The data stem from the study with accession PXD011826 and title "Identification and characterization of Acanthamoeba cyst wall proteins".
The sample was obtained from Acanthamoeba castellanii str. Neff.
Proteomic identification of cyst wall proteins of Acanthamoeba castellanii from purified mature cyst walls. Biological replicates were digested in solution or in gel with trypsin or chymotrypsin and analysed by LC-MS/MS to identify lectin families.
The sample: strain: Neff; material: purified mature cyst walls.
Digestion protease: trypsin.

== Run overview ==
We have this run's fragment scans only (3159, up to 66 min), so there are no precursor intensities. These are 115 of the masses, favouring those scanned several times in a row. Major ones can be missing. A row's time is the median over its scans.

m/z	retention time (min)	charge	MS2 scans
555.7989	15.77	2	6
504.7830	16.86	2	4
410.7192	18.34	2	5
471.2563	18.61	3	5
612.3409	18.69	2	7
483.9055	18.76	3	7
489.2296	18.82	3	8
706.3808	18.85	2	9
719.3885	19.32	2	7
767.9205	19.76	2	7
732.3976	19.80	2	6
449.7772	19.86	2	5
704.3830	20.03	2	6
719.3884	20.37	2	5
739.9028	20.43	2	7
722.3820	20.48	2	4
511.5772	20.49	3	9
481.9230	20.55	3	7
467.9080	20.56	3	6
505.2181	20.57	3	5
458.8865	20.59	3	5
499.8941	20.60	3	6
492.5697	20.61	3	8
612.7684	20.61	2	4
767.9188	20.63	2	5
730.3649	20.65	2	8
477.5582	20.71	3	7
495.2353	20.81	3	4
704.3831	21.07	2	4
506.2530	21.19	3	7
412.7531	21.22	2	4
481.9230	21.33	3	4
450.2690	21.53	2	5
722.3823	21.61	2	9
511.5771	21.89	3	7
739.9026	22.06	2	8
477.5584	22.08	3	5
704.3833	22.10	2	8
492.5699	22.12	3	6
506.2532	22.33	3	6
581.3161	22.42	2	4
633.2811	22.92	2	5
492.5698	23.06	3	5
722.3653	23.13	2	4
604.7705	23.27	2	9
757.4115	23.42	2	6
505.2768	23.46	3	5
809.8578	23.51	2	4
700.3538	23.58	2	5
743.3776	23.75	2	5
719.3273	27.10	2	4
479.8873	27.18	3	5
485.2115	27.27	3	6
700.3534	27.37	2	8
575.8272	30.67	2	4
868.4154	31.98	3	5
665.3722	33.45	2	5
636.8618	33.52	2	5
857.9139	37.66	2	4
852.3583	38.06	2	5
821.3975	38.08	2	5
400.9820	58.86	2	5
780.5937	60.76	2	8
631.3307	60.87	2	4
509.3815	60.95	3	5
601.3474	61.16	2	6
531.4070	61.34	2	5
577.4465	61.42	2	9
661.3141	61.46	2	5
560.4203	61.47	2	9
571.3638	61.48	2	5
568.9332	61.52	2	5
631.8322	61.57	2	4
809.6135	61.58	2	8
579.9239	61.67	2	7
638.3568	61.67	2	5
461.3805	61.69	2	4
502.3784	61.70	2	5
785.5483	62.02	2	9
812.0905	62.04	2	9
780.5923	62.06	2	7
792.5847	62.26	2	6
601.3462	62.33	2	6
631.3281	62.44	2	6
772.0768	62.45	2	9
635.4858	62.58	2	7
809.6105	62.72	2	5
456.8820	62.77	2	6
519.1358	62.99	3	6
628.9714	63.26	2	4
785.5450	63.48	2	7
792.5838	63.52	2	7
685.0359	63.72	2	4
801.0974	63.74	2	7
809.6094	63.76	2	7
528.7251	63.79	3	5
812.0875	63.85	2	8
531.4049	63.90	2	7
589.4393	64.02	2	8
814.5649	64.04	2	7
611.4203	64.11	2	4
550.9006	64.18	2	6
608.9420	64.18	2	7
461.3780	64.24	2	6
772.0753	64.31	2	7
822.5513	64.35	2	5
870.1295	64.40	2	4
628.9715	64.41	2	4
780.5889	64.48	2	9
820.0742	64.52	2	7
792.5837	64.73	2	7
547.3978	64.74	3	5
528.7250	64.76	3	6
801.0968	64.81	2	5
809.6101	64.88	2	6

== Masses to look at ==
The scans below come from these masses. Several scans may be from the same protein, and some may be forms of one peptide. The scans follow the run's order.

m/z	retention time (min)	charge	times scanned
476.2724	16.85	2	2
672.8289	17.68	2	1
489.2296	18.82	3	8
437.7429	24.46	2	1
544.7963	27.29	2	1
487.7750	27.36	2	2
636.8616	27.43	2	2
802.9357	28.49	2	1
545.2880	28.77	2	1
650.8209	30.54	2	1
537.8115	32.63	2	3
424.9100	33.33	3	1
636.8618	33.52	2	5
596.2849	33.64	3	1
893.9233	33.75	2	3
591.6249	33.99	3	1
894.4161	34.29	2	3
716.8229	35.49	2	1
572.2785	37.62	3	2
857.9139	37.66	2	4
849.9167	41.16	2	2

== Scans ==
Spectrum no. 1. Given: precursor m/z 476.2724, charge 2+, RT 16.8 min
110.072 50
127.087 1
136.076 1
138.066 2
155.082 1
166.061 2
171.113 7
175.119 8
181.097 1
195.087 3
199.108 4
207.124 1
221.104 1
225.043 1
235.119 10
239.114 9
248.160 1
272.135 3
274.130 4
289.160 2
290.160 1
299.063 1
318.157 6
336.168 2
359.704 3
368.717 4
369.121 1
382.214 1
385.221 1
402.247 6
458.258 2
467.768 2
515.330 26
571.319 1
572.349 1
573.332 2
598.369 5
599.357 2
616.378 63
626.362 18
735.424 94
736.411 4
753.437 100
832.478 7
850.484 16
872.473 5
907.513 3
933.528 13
Fragment matches:
immonium H	110.072
a2+	171.113
y1+	175.119
b2-H2O+	181.097
b2+	199.108
internal-PH-CO	207.124
internal-HT-H2O	221.104
internal-PH	235.119
internal-HT	239.114
y2-NH3+	272.135
y2+	289.160
b3-H2O+	318.157
b3+	336.168
y3-NH3+	385.221
y3+	402.247
y4+	515.330
y5-H2O+	598.369
y5-NH3+	599.357
y5+	616.378
y6-H2O+	735.424
y6-NH3+	736.411
y6+	753.437
y7-H2O+	832.478
y7+	850.484
First choice: TPHTLLNR
Reliability: 98%
Other candidates: -
Protein: a variant or close relative of Uncharacterized protein (ACA1_131600, L8GMG8)

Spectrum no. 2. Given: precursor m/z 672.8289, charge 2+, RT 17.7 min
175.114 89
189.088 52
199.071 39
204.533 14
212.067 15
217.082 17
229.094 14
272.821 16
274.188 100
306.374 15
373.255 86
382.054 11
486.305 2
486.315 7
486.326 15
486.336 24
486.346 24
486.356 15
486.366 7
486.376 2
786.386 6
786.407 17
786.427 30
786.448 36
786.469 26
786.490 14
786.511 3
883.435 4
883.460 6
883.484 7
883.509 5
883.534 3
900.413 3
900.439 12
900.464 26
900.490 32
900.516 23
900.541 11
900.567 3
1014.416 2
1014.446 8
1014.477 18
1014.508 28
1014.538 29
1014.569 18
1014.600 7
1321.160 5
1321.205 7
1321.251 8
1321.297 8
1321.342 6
Fragment matches:
a2+	189.088
b2-H2O+	199.071
b2+	217.082
internal-NN	229.094
y2+	274.188
y3+	373.255
y4+	486.336
y7+	786.448
y8-NH3+	883.460
y8+	900.490
y9+	1014.538
First choice: DTNNNNGEIVVR
Reliability: 99%
Other candidates: -
Protein: Right handed beta helix domain-containing protein (ACA1_220210, L8GQU4)

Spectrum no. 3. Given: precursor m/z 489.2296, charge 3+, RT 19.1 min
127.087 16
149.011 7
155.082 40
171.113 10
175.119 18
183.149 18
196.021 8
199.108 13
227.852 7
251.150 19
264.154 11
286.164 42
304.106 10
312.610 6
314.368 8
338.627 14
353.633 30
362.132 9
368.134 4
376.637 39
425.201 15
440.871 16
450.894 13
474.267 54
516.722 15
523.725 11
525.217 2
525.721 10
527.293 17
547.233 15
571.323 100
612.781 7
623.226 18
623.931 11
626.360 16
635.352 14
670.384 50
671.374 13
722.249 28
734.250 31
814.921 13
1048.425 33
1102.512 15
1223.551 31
Fragment matches: no assignments
First choice: no confident match

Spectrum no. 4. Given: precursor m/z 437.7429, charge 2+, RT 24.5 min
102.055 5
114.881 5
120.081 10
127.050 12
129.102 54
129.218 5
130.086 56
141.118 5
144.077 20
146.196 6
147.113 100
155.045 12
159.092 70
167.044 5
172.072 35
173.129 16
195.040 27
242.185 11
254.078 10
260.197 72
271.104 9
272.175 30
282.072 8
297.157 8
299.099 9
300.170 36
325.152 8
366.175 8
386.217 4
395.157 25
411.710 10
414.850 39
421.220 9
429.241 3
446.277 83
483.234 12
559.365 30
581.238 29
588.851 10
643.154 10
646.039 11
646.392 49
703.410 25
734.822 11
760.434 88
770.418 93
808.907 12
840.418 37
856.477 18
Fragment matches:
y1-H2O+	129.102
y1-NH3+	130.086
a2+	144.077
y1+	147.113
b2-NH3+	155.045
immonium W	159.092
b2+	172.072
y2-H2O+	242.185
y2+	260.197
internal-LW-CO	272.175
b4-NH3+	299.099
internal-LW	300.170
y3+	446.277
y4+	559.365
y5+	646.392
y6+	703.410
y7+	760.434
First choice: NGGSLWIK
Reliability: 99%
Other candidates: -
Protein: Right handed beta helix domain-containing protein (ACA1_220210, L8GQU4)

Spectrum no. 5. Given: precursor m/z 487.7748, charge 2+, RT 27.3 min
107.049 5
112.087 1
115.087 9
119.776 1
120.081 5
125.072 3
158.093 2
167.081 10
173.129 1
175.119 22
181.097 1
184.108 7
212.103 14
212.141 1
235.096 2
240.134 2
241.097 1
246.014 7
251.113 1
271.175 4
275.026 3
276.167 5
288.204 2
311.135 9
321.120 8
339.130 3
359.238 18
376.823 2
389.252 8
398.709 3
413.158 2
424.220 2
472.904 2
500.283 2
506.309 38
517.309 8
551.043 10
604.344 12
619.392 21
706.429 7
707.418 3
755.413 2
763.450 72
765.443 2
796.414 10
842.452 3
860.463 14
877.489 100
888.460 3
Fragment matches:
immonium R-NH3	112.087
immonium F	120.081
y1-NH3+	158.093
y1+	175.119
a2+	184.108
b2+	212.103
b3-H2O+	251.113
y2-NH3+	271.175
y2+	288.204
b4-NH3+	339.130
y3+	359.238
y4+	506.309
y5+	619.392
y6+	706.429
y7+	763.450
y8-NH3+	860.463
y8+	877.489
First choice: PNGSLFAIR
Reliability: 99%
Other candidates: -
Protein: Uncharacterized protein (ACA1_131600, L8GMG8)

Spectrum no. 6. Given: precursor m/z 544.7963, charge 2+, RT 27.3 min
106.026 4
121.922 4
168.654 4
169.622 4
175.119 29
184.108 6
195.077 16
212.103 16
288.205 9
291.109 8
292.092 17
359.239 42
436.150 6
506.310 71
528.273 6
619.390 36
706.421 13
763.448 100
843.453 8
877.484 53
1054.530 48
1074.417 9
Relative to scan 5, the neutral mass is about 114.04 Da heavier. The peaks in common include scan 5's y1+, y2+, y3+, y4+, y5+, y6+, y7+ and y8+.
Fragment matches:
y1+	175.119
a2+	184.108
b2-NH3+	195.077
b2+	212.103
y2+	288.205
y3+	359.239
y4+	506.310
y5+	619.390
y6+	706.421
y7+	763.448
y8+	877.484
First choice: NPNGSLFAIR
Reliability: 99%
Other candidates: -
Protein: Uncharacterized protein (ACA1_131600, L8GMG8)

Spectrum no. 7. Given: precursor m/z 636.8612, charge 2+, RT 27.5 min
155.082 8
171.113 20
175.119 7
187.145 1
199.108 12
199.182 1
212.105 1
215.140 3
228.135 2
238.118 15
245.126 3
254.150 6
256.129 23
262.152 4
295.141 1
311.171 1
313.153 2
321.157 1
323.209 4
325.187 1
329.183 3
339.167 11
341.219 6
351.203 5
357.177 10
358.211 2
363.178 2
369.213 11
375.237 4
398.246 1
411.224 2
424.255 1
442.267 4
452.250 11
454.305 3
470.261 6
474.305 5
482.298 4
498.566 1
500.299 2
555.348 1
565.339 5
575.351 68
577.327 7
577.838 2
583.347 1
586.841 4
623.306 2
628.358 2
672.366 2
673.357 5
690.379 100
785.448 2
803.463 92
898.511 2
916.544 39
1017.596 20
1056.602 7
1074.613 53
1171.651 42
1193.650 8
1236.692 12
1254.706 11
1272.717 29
Fragment matches:
internal-PG	155.082
a2+	171.113
y1+	175.119
internal-TL-CO	187.145
b2+	199.108
internal-TL	215.140
a3+	228.135
b3-H2O+	238.118
y2-NH3+	245.126
b3+	256.129
y2+	262.152
a4+	329.183
b4-H2O+	339.167
b4+	357.177
y3-NH3+	358.211
internal-PGTL	369.213
y3+	375.237
a5+	442.267
b5-H2O+	452.250
b5+	470.261
y4+	474.305
internal-PGTLL	482.298
y9-H2O++	500.299
a6+	555.348
b6-H2O+	565.339
y5+	575.351
y11-H2O++	577.327
b6+	583.347
y6-H2O+	672.366
y6-NH3+	673.357
y6+	690.379
y7-H2O+	785.448
y7+	803.463
y8+	916.544
y9+	1017.596
y10-H2O+	1056.602
y10+	1074.613
p+	1272.717
First choice: TPGTLLDTVLSR
Reliability: 99%
Other candidates: -
Protein: Uncharacterized protein (ACA1_131600, L8GMG8)

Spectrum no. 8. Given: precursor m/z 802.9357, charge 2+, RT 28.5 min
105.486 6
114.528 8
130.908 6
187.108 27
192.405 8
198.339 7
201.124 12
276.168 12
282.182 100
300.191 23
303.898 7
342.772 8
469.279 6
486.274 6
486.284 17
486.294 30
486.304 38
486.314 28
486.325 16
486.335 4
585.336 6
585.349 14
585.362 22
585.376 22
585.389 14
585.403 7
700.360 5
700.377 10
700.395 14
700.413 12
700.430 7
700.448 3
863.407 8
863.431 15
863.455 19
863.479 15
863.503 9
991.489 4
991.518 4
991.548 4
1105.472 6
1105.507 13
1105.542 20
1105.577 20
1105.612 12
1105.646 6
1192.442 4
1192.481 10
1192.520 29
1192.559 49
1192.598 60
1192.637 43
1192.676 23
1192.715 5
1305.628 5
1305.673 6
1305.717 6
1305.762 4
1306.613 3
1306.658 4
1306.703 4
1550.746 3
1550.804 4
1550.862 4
Fragment matches:
b2+	187.108
y2+	276.168
b3-H2O+	282.182
b3+	300.191
y4-NH3+	469.279
y4+	486.304
y5+	585.376
y6+	700.395
y7+	863.455
y8+	991.518
y9+	1105.577
y10+	1192.598
y11+	1305.673
First choice: VSIISNQYDVPLTR
Reliability: 99%
Other candidates: -
Protein: Uncharacterized protein (ACA1_131600, L8GMG8)

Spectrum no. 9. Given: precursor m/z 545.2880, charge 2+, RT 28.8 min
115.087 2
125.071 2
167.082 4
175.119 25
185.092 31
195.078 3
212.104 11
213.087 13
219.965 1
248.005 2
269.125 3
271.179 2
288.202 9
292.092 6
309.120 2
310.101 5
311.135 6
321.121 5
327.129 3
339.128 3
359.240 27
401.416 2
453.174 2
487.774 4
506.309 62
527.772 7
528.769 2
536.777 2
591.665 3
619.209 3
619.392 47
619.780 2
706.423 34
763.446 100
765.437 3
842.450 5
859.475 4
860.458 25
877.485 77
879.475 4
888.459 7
Compared with scan 5, the neutral mass is about 115.03 Da heavier. Shared peaks include scan 5's y1+, y2+, y3+, y4+, y5+, y6+, y7+ and y8+. Shifted by that mass: scan 5's b2+ to 327.129 (b3+ here).
Fragment matches:
y1+	175.119
a2+	185.092
b2-H2O+	195.078
internal-PN	212.104
b2+	213.087
internal-PNG	269.125
y2-NH3+	271.179
y2+	288.202
b3-H2O+	309.120
b3-NH3+	310.101
b3+	327.129
y3+	359.240
b5-H2O+	453.174
y9++	487.774
y4+	506.309
p-NH3++	536.777
y5+	619.392
y6+	706.423
y7+	763.446
y8-H2O+	859.475
y8-NH3+	860.458
y8+	877.485
First choice: DPNGSLFAIR
Reliability: 99%
Other candidates: -
Protein: Uncharacterized protein (ACA1_131600, L8GMG8) (or a close relative)

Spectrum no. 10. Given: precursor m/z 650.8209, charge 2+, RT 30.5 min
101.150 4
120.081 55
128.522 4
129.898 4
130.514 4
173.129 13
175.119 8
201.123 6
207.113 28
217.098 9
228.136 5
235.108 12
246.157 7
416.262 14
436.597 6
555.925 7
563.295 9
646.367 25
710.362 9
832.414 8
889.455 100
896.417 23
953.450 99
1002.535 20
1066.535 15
Fragment matches:
immonium F	120.081
internal-SL-CO	173.129
y1+	175.119
internal-SL	201.123
a2+	207.113
b2-H2O+	217.098
internal-LGG	228.136
b2+	235.108
y2+	246.157
y4+	416.262
y5+	563.295
y6-CH4SO+	646.367
y6+	710.362
y9-CH4SO+	889.455
y9+	953.450
y10-CH4SO+	1002.535
y10+	1066.535
First choice: FSLGGEFM[Oxidation]GIAR
Reliability: 99%
Other candidates: -
Protein: Uncharacterized protein (ACA1_131600, L8GMG8)

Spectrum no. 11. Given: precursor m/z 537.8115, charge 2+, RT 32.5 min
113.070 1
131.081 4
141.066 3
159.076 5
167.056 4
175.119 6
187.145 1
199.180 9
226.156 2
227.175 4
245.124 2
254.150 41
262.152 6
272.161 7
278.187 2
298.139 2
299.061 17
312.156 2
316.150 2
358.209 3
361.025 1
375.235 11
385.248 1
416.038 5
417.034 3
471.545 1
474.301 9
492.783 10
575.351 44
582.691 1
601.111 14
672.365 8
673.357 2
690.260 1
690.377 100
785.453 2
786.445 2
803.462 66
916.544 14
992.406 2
Against scan 7, the neutral mass is about 198.10 Da lighter. The peaks in common include scan 7's y1+, y2+, y3+, y4+, y5+, y6+, y7+ and y8+. Shifted by that mass: that scan's b4+ to 159.076 (b2+ here), b5+ to 272.161 (b3+ here), b6+ to 385.248 (b4+ here).
Fragment matches:
a2+	131.081
b2-H2O+	141.066
b2+	159.076
y1+	175.119
internal-LL-CO	199.180
internal-LL	227.175
y2-NH3+	245.124
b3-H2O+	254.150
y2+	262.152
b3+	272.161
internal-DTV-H2O	298.139
internal-DTV	316.150
y3-NH3+	358.209
y3+	375.235
b4+	385.248
y4+	474.301
y5+	575.351
y6-H2O+	672.365
y6-NH3+	673.357
y6+	690.377
y7-H2O+	785.453
y7+	803.462
y8+	916.544
First choice: GTLLDTVLSR
Reliability: 99%
Other candidates: -
Protein: Uncharacterized protein (ACA1_131600, L8GMG8)

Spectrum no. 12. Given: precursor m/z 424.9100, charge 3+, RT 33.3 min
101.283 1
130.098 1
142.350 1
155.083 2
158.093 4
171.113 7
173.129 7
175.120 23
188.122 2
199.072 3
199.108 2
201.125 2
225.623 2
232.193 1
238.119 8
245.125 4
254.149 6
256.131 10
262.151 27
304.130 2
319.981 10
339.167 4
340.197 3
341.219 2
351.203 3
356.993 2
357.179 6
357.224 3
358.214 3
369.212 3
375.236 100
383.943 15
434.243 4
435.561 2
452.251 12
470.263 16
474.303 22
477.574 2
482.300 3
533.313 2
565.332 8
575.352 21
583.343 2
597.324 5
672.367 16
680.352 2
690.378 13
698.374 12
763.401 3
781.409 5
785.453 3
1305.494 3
The same neutral mass as scan 7, at another charge, but 6 min later. Recurring here: that scan's b5+, b6+, y1+, y2+, y3+, y4+, y5+ and y6+.
Fragment matches:
internal-PG	155.083
y1-NH3+	158.093
a2+	171.113
internal-TV-CO	173.129
y1+	175.120
y3++	188.122
b2+	199.108
internal-TV	201.125
b3-H2O+	238.119
y2-NH3+	245.125
b3+	256.131
y2+	262.151
b4-H2O+	339.167
b4+	357.179
y3-H2O+	357.224
y3-NH3+	358.214
internal-PGTL	369.212
y3+	375.236
b5-H2O+	452.251
b5+	470.263
y4+	474.303
internal-PGTLL	482.300
b6-H2O+	565.332
y5+	575.352
b6+	583.343
internal-PGTLLD	597.324
y6-H2O+	672.367
y6+	690.378
b7+	698.374
b8-H2O+	781.409
y7-H2O+	785.453
First choice: TPGTLLDTVLSR
Reliability: 99%
Other candidates: -
Protein: Uncharacterized protein (ACA1_131600, L8GMG8)

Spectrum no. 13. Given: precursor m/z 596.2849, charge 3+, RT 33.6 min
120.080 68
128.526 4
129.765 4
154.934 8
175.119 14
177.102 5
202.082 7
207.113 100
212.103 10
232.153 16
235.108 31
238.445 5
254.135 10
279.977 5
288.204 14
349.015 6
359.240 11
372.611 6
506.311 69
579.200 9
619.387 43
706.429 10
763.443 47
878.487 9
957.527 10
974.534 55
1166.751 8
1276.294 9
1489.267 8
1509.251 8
Relative to scan 9, the neutral mass is about 697.27 Da heavier. The peaks in common include that scan's y1+, y2+, y3+, y4+, y5+, y6+ and y7+.
Fragment matches:
immonium F	120.080
y1+	175.119
internal-SGG	202.082
a2+	207.113
internal-PN	212.103
b2+	235.108
y2+	288.204
y3+	359.240
y4+	506.311
y5+	619.387
y6+	706.429
y7+	763.443
y9-NH3+	957.527
y9+	974.534
First choice: SFSGGFDDPNGSLFAIR
Reliability: 99%
Other candidates: -
Protein: a variant or close relative of Uncharacterized protein (ACA1_131600, L8GMG8)

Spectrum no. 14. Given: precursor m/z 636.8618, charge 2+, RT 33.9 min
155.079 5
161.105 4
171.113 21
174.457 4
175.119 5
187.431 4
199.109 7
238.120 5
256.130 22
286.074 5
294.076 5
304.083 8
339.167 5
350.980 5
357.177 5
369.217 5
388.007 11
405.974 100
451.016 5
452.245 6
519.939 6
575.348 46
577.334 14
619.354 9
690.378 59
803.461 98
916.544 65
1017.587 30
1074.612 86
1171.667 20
Same neutral mass as scan 12, in a different charge state. Shared peaks include that scan's b2+, b3+, b4+, y1+, y5+ and y6+.
Fragment matches:
a2+	171.113
y1+	175.119
b2+	199.109
b3-H2O+	238.120
b3+	256.130
b4-H2O+	339.167
b4+	357.177
b5-H2O+	452.245
y5+	575.348
y11-H2O++	577.334
y6+	690.378
y7+	803.461
y8+	916.544
y9+	1017.587
y10+	1074.612
y11+	1171.667
First choice: TPGTLLDTVLSR
Reliability: 99%
Other candidates: -
Protein: Uncharacterized protein (ACA1_131600, L8GMG8)

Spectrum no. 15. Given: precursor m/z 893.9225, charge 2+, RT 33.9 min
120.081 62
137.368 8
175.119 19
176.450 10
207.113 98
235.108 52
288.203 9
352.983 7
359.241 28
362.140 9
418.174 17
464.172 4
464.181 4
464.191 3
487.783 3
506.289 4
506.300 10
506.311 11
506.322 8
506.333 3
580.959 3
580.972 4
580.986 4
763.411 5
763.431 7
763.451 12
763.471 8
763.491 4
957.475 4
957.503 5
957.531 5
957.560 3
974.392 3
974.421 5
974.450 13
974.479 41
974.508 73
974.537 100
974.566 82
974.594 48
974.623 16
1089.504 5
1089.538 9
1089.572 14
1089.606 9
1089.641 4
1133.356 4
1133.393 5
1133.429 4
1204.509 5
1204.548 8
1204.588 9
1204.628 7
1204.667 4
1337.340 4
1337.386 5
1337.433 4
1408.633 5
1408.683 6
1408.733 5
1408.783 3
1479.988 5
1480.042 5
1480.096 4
The same neutral mass as scan 13, in a different charge state and at about the same time. Shared peaks include scan 13's b2+, y1+, y2+, y3+, y4+, y7+ and y9+.
Fragment matches:
immonium F	120.081
y1+	175.119
a2+	207.113
b2+	235.108
y2+	288.203
y3+	359.241
b5-H2O+	418.174
y9++	487.783
y4+	506.311
y7+	763.451
y9-NH3+	957.503
y9+	974.537
y10+	1089.572
y11+	1204.588
y13+	1408.683
First choice: SFSGGFDDPNGSLFAIR
Reliability: 99%
Other candidates: -
Protein: a variant or close relative of Uncharacterized protein (ACA1_131600, L8GMG8)

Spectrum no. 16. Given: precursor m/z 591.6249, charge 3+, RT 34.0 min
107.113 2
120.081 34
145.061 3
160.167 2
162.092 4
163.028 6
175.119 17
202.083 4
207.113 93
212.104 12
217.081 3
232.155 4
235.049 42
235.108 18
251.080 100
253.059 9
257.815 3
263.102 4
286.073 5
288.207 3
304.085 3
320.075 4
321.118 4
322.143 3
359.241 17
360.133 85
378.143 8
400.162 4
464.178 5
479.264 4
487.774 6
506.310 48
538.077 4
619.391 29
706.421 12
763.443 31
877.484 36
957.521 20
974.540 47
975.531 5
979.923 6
Relative to scan 5, this peptide measures about 798.32 Da heavier. Recurring here: that scan's y1+, y2+, y3+, y4+, y5+, y6+, y7+ and y8+.
Fragment matches:
immonium F	120.081
internal-SG	145.061
y1+	175.119
internal-SGG	202.083
a2+	207.113
internal-PN	212.104
internal-DT	217.081
b2+	235.108
internal-FD	263.102
y2+	288.207
b3+	322.143
y3+	359.241
y9-NH3++	479.264
y9++	487.774
y4+	506.310
y5+	619.391
y6+	706.421
y7+	763.443
y8+	877.484
y9-NH3+	957.521
y9+	974.540
First choice: SFSGGFDTPNGSLFAIR
Reliability: 99%
Other candidates: -
Protein: a variant or close relative of Uncharacterized protein (ACA1_131600, L8GMG8)

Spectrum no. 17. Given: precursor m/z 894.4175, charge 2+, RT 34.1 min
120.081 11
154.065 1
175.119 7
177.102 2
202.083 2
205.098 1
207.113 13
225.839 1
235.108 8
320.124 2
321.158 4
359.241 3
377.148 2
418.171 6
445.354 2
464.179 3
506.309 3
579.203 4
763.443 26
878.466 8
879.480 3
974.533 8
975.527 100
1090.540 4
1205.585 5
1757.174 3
Relative to scan 13, the neutral mass is about 0.99 Da heavier. Recurring here: that scan's b2+, y1+, y3+, y4+ and y7+. Shifted by that mass: scan 13's y9+ to 975.527.
Fragment matches:
immonium F	120.081
y1+	175.119
internal-GF-CO	177.102
internal-SGG	202.083
internal-GF	205.098
a2+	207.113
b2+	235.108
internal-GFD	320.124
y3+	359.241
internal-GGFD	377.148
b5-H2O+	418.171
y4+	506.309
y7+	763.443
y8+	878.466
y9+	975.527
y10+	1090.540
y11+	1205.585
First choice: SFSGGFDDPN[Deamidated]GSLFAIR
Reliability: 99%
Other candidates: -
Protein: a variant or close relative of Uncharacterized protein (ACA1_131600, L8GMG8)

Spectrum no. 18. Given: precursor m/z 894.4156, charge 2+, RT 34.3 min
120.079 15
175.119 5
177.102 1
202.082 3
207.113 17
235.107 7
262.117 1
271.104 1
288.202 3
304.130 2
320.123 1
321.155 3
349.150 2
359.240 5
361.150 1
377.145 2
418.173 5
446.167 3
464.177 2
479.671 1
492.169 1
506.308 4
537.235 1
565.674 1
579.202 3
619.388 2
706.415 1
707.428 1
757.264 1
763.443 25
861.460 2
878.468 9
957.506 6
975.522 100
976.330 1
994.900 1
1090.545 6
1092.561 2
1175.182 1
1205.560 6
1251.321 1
Same precursor as scan 17 and at about the same time. Recurring here: that scan's y1+, y3+, y4+, y7+, y8+, y9+, y10+ and y11+.
Fragment matches:
immonium F	120.079
y1+	175.119
internal-SGG	202.082
a2+	207.113
b2+	235.107
internal-GGF	262.117
y2+	288.202
b3-H2O+	304.130
internal-GFD	320.123
internal-FSGG	349.150
y3+	359.240
b4-H2O+	361.150
internal-GGFD	377.145
b5-H2O+	418.173
y4+	506.308
y5+	619.388
y6+	706.415
y7+	763.443
y8+	878.468
y9-H2O+	957.506
y9+	975.522
y10+	1090.545
y11+	1205.560
First choice: SFSGGFDDPN[Deamidated]GSLFAIR
Reliability: 99%
Other candidates: -
Protein: a variant or close relative of Uncharacterized protein (ACA1_131600, L8GMG8)

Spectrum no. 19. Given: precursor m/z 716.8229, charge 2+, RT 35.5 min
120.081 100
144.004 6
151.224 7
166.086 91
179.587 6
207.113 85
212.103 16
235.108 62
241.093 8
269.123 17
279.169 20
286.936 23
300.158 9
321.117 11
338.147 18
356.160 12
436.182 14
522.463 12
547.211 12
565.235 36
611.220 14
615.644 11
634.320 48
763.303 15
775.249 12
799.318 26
Compared with scan 16, this peptide measures about 340.22 Da lighter. The peaks in common include that scan's b2+. Shifted by that mass: that scan's y4+ to 166.086 (y1+ here), y5+ to 279.169 (y2+ here), y9+ to 634.320 (y6+ here).
Fragment matches:
immonium F	120.081
y1+	166.086
a2+	207.113
internal-PN	212.103
b2+	235.108
internal-PNG	269.123
y2+	279.169
b5+	436.182
b6-H2O+	565.235
y6+	634.320
b8+	799.318
First choice: SFSGGFDTPNGSLF
Reliability: 90%
Other candidates: -
Protein: a variant or close relative of Uncharacterized protein (ACA1_131600, L8GMG8)

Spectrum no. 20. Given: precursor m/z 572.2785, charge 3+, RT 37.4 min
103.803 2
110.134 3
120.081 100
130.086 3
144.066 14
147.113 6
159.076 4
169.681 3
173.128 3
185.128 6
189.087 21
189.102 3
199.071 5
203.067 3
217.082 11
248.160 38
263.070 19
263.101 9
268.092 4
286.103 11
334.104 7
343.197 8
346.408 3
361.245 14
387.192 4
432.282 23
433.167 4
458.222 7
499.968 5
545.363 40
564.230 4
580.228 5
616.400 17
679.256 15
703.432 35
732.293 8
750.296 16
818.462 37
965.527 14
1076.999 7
Fragment matches:
immonium F	120.081
y1-NH3+	130.086
y1+	147.113
internal-SA	159.076
internal-AL	185.128
a2+	189.087
b2-H2O+	199.071
internal-DS	203.067
b2+	217.082
y2+	248.160
internal-M[Oxidation]D	263.070
internal-FD	263.101
b3-H2O+	286.103
internal-M[Oxidation]DA	334.104
internal-SALA	343.197
y3+	361.245
y4+	432.282
y5+	545.363
b5+	564.230
y6+	616.400
b6+	679.256
y7+	703.432
b7-H2O+	732.293
b7+	750.296
y8+	818.462
y9+	965.527
First choice: DTSLM[Oxidation]DAFDSALAITK
Reliability: 99%
Other candidates: -
Protein: Uncharacterized protein (ACA1_131600, L8GMG8)

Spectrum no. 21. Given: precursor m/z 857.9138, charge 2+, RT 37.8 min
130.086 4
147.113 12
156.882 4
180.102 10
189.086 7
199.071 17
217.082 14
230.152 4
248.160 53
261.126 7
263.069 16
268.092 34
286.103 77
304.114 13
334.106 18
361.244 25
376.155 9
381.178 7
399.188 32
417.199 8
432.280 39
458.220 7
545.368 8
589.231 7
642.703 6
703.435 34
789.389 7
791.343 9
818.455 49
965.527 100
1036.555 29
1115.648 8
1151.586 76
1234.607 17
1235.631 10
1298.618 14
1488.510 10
The same neutral mass as scan 20, in a different charge state and at about the same time. Recurring here: that scan's y1+, y2+, y3+, y4+, y5+, y7+, y8+ and y9+.
Fragment matches:
y1-NH3+	130.086
y1+	147.113
a2+	189.086
b2-H2O+	199.071
b2+	217.082
y2-H2O+	230.152
y2+	248.160
internal-LM[Oxidation]	261.126
internal-M[Oxidation]D	263.069
b3-H2O+	286.103
b3+	304.114
internal-M[Oxidation]DA	334.106
y3+	361.244
internal-LM[Oxidation]D	376.155
b4-H2O+	399.188
b4+	417.199
y4+	432.280
y5+	545.368
y7+	703.435
y8+	818.455
y9+	965.527
y10+	1036.555
y11+	1151.586
y12+	1298.618
First choice: DTSLM[Oxidation]DAFDSALAITK
Reliability: 99%
Other candidates: -
Protein: Uncharacterized protein (ACA1_131600, L8GMG8)

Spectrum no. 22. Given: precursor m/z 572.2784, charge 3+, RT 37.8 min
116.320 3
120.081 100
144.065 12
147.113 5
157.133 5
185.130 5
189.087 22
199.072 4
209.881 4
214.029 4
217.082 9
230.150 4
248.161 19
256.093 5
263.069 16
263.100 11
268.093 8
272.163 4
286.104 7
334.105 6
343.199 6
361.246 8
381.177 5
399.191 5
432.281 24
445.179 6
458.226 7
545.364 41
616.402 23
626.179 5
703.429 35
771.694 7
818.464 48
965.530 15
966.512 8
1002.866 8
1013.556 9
Same precursor as scan 20 and at about the same time. Recurring here: scan 20's y2+, y3+, y4+, y5+, y6+, y7+, y8+ and y9+.
Fragment matches:
immonium F	120.081
y1+	147.113
internal-AL-CO	157.133
internal-AL	185.130
a2+	189.087
b2-H2O+	199.072
b2+	217.082
y2-H2O+	230.150
y2+	248.161
internal-M[Oxidation]D	263.069
internal-FD	263.100
b3-H2O+	286.104
internal-M[Oxidation]DA	334.105
internal-SALA	343.199
y3+	361.246
b4-H2O+	399.191
y4+	432.281
y5+	545.364
y6+	616.402
y7+	703.429
y8+	818.464
y9+	965.530
First choice: DTSLM[Oxidation]DAFDSALAITK
Reliability: 99%
Other candidates: -
Protein: Uncharacterized protein (ACA1_131600, L8GMG8)

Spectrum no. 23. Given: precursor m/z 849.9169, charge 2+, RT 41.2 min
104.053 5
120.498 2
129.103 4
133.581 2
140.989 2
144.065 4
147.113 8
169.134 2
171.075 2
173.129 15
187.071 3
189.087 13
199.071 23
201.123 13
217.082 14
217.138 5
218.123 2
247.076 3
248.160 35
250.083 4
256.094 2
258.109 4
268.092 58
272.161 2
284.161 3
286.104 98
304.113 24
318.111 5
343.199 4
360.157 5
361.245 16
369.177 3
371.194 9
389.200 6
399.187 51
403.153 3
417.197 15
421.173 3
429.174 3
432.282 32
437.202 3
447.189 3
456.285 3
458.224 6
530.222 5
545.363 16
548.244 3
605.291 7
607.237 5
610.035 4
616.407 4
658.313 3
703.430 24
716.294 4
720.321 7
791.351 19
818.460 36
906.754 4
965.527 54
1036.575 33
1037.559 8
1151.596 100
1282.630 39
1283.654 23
Compared with scan 21, this peptide measures about 15.99 Da lighter. Recurring here: scan 21's y3+, y4+, y5+, y7+, y8+, y9+, y10+ and y11+. Shifted by that mass: scan 21's y12+ to 1282.630.
Fragment matches:
immonium M	104.053
y1-H2O+	129.103
y1+	147.113
internal-SL-CO	173.129
internal-DA	187.071
a2+	189.087
b2-H2O+	199.071
internal-SL	201.123
b2+	217.082
internal-MD	247.076
y2+	248.160
internal-SAL	272.161
b3-H2O+	286.104
b3+	304.113
internal-MDA	318.111
internal-SALA	343.199
internal-LMD	360.157
y3+	361.245
a4+	389.200
b4-H2O+	399.187
b4+	417.197
internal-AFDS	421.173
y4+	432.282
internal-SLMD	447.189
b5-H2O+	530.222
y5+	545.363
b5+	548.244
y6+	616.407
y7+	703.430
b7-H2O+	716.294
y8+	818.460
y9+	965.527
y10+	1036.575
y11+	1151.596
y12+	1282.630
First choice: DTSLMDAFDSALAITK
Reliability: 99%
Other candidates: -
Protein: Uncharacterized protein (ACA1_131600, L8GMG8)

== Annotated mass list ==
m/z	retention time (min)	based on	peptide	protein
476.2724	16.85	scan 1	TPHTLLNR	a variant or close relative of Uncharacterized protein (L8GMG8)
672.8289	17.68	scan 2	DTNNNNGEIVVR	Right handed beta helix domain-containing protein (L8GQU4)
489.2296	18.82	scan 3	no label	-
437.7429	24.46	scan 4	NGGSLWIK	Right handed beta helix domain-containing protein (L8GQU4)
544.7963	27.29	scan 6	NPNGSLFAIR	Uncharacterized protein (L8GMG8)
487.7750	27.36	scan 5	PNGSLFAIR	Uncharacterized protein (L8GMG8)
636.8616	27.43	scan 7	TPGTLLDTVLSR	Uncharacterized protein (L8GMG8)
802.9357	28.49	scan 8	VSIISNQYDVPLTR	Uncharacterized protein (L8GMG8)
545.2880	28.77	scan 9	DPNGSLFAIR	Uncharacterized protein (L8GMG8) (or a close relative)
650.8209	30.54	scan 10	FSLGGEFM[Oxidation]GIAR	Uncharacterized protein (L8GMG8)
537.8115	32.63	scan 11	GTLLDTVLSR	Uncharacterized protein (L8GMG8)
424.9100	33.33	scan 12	TPGTLLDTVLSR	Uncharacterized protein (L8GMG8)
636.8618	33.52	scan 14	TPGTLLDTVLSR	Uncharacterized protein (L8GMG8)
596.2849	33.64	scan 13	SFSGGFDDPNGSLFAIR	a variant or close relative of Uncharacterized protein (L8GMG8)
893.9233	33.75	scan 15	SFSGGFDDPNGSLFAIR	a variant or close relative of Uncharacterized protein (L8GMG8)
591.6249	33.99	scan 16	SFSGGFDTPNGSLFAIR	a variant or close relative of Uncharacterized protein (L8GMG8)
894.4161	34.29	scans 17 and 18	SFSGGFDDPN[Deamidated]GSLFAIR	a variant or close relative of Uncharacterized protein (L8GMG8)
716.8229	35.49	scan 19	SFSGGFDTPNGSLF	a variant or close relative of Uncharacterized protein (L8GMG8)
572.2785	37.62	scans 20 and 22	DTSLM[Oxidation]DAFDSALAITK	Uncharacterized protein (L8GMG8)
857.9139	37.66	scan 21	DTSLM[Oxidation]DAFDSALAITK	Uncharacterized protein (L8GMG8)
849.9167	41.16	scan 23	DTSLMDAFDSALAITK	Uncharacterized protein (L8GMG8)

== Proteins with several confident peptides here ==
- Scans 1, 5, 6, 7, 8, 9, 10, 11, 12, 13, 14, 15, 16, 17, 18, 19, 20, 21, 22 and 23: 12 peptides of Uncharacterized protein (ACA1_131600, L8GMG8) or of its close relatives.
- Scans 2 and 4: 2 peptides of Right handed beta helix domain-containing protein (ACA1_220210, L8GQU4). These scans cover residues 57-68 and 157-164 of its 212 residues.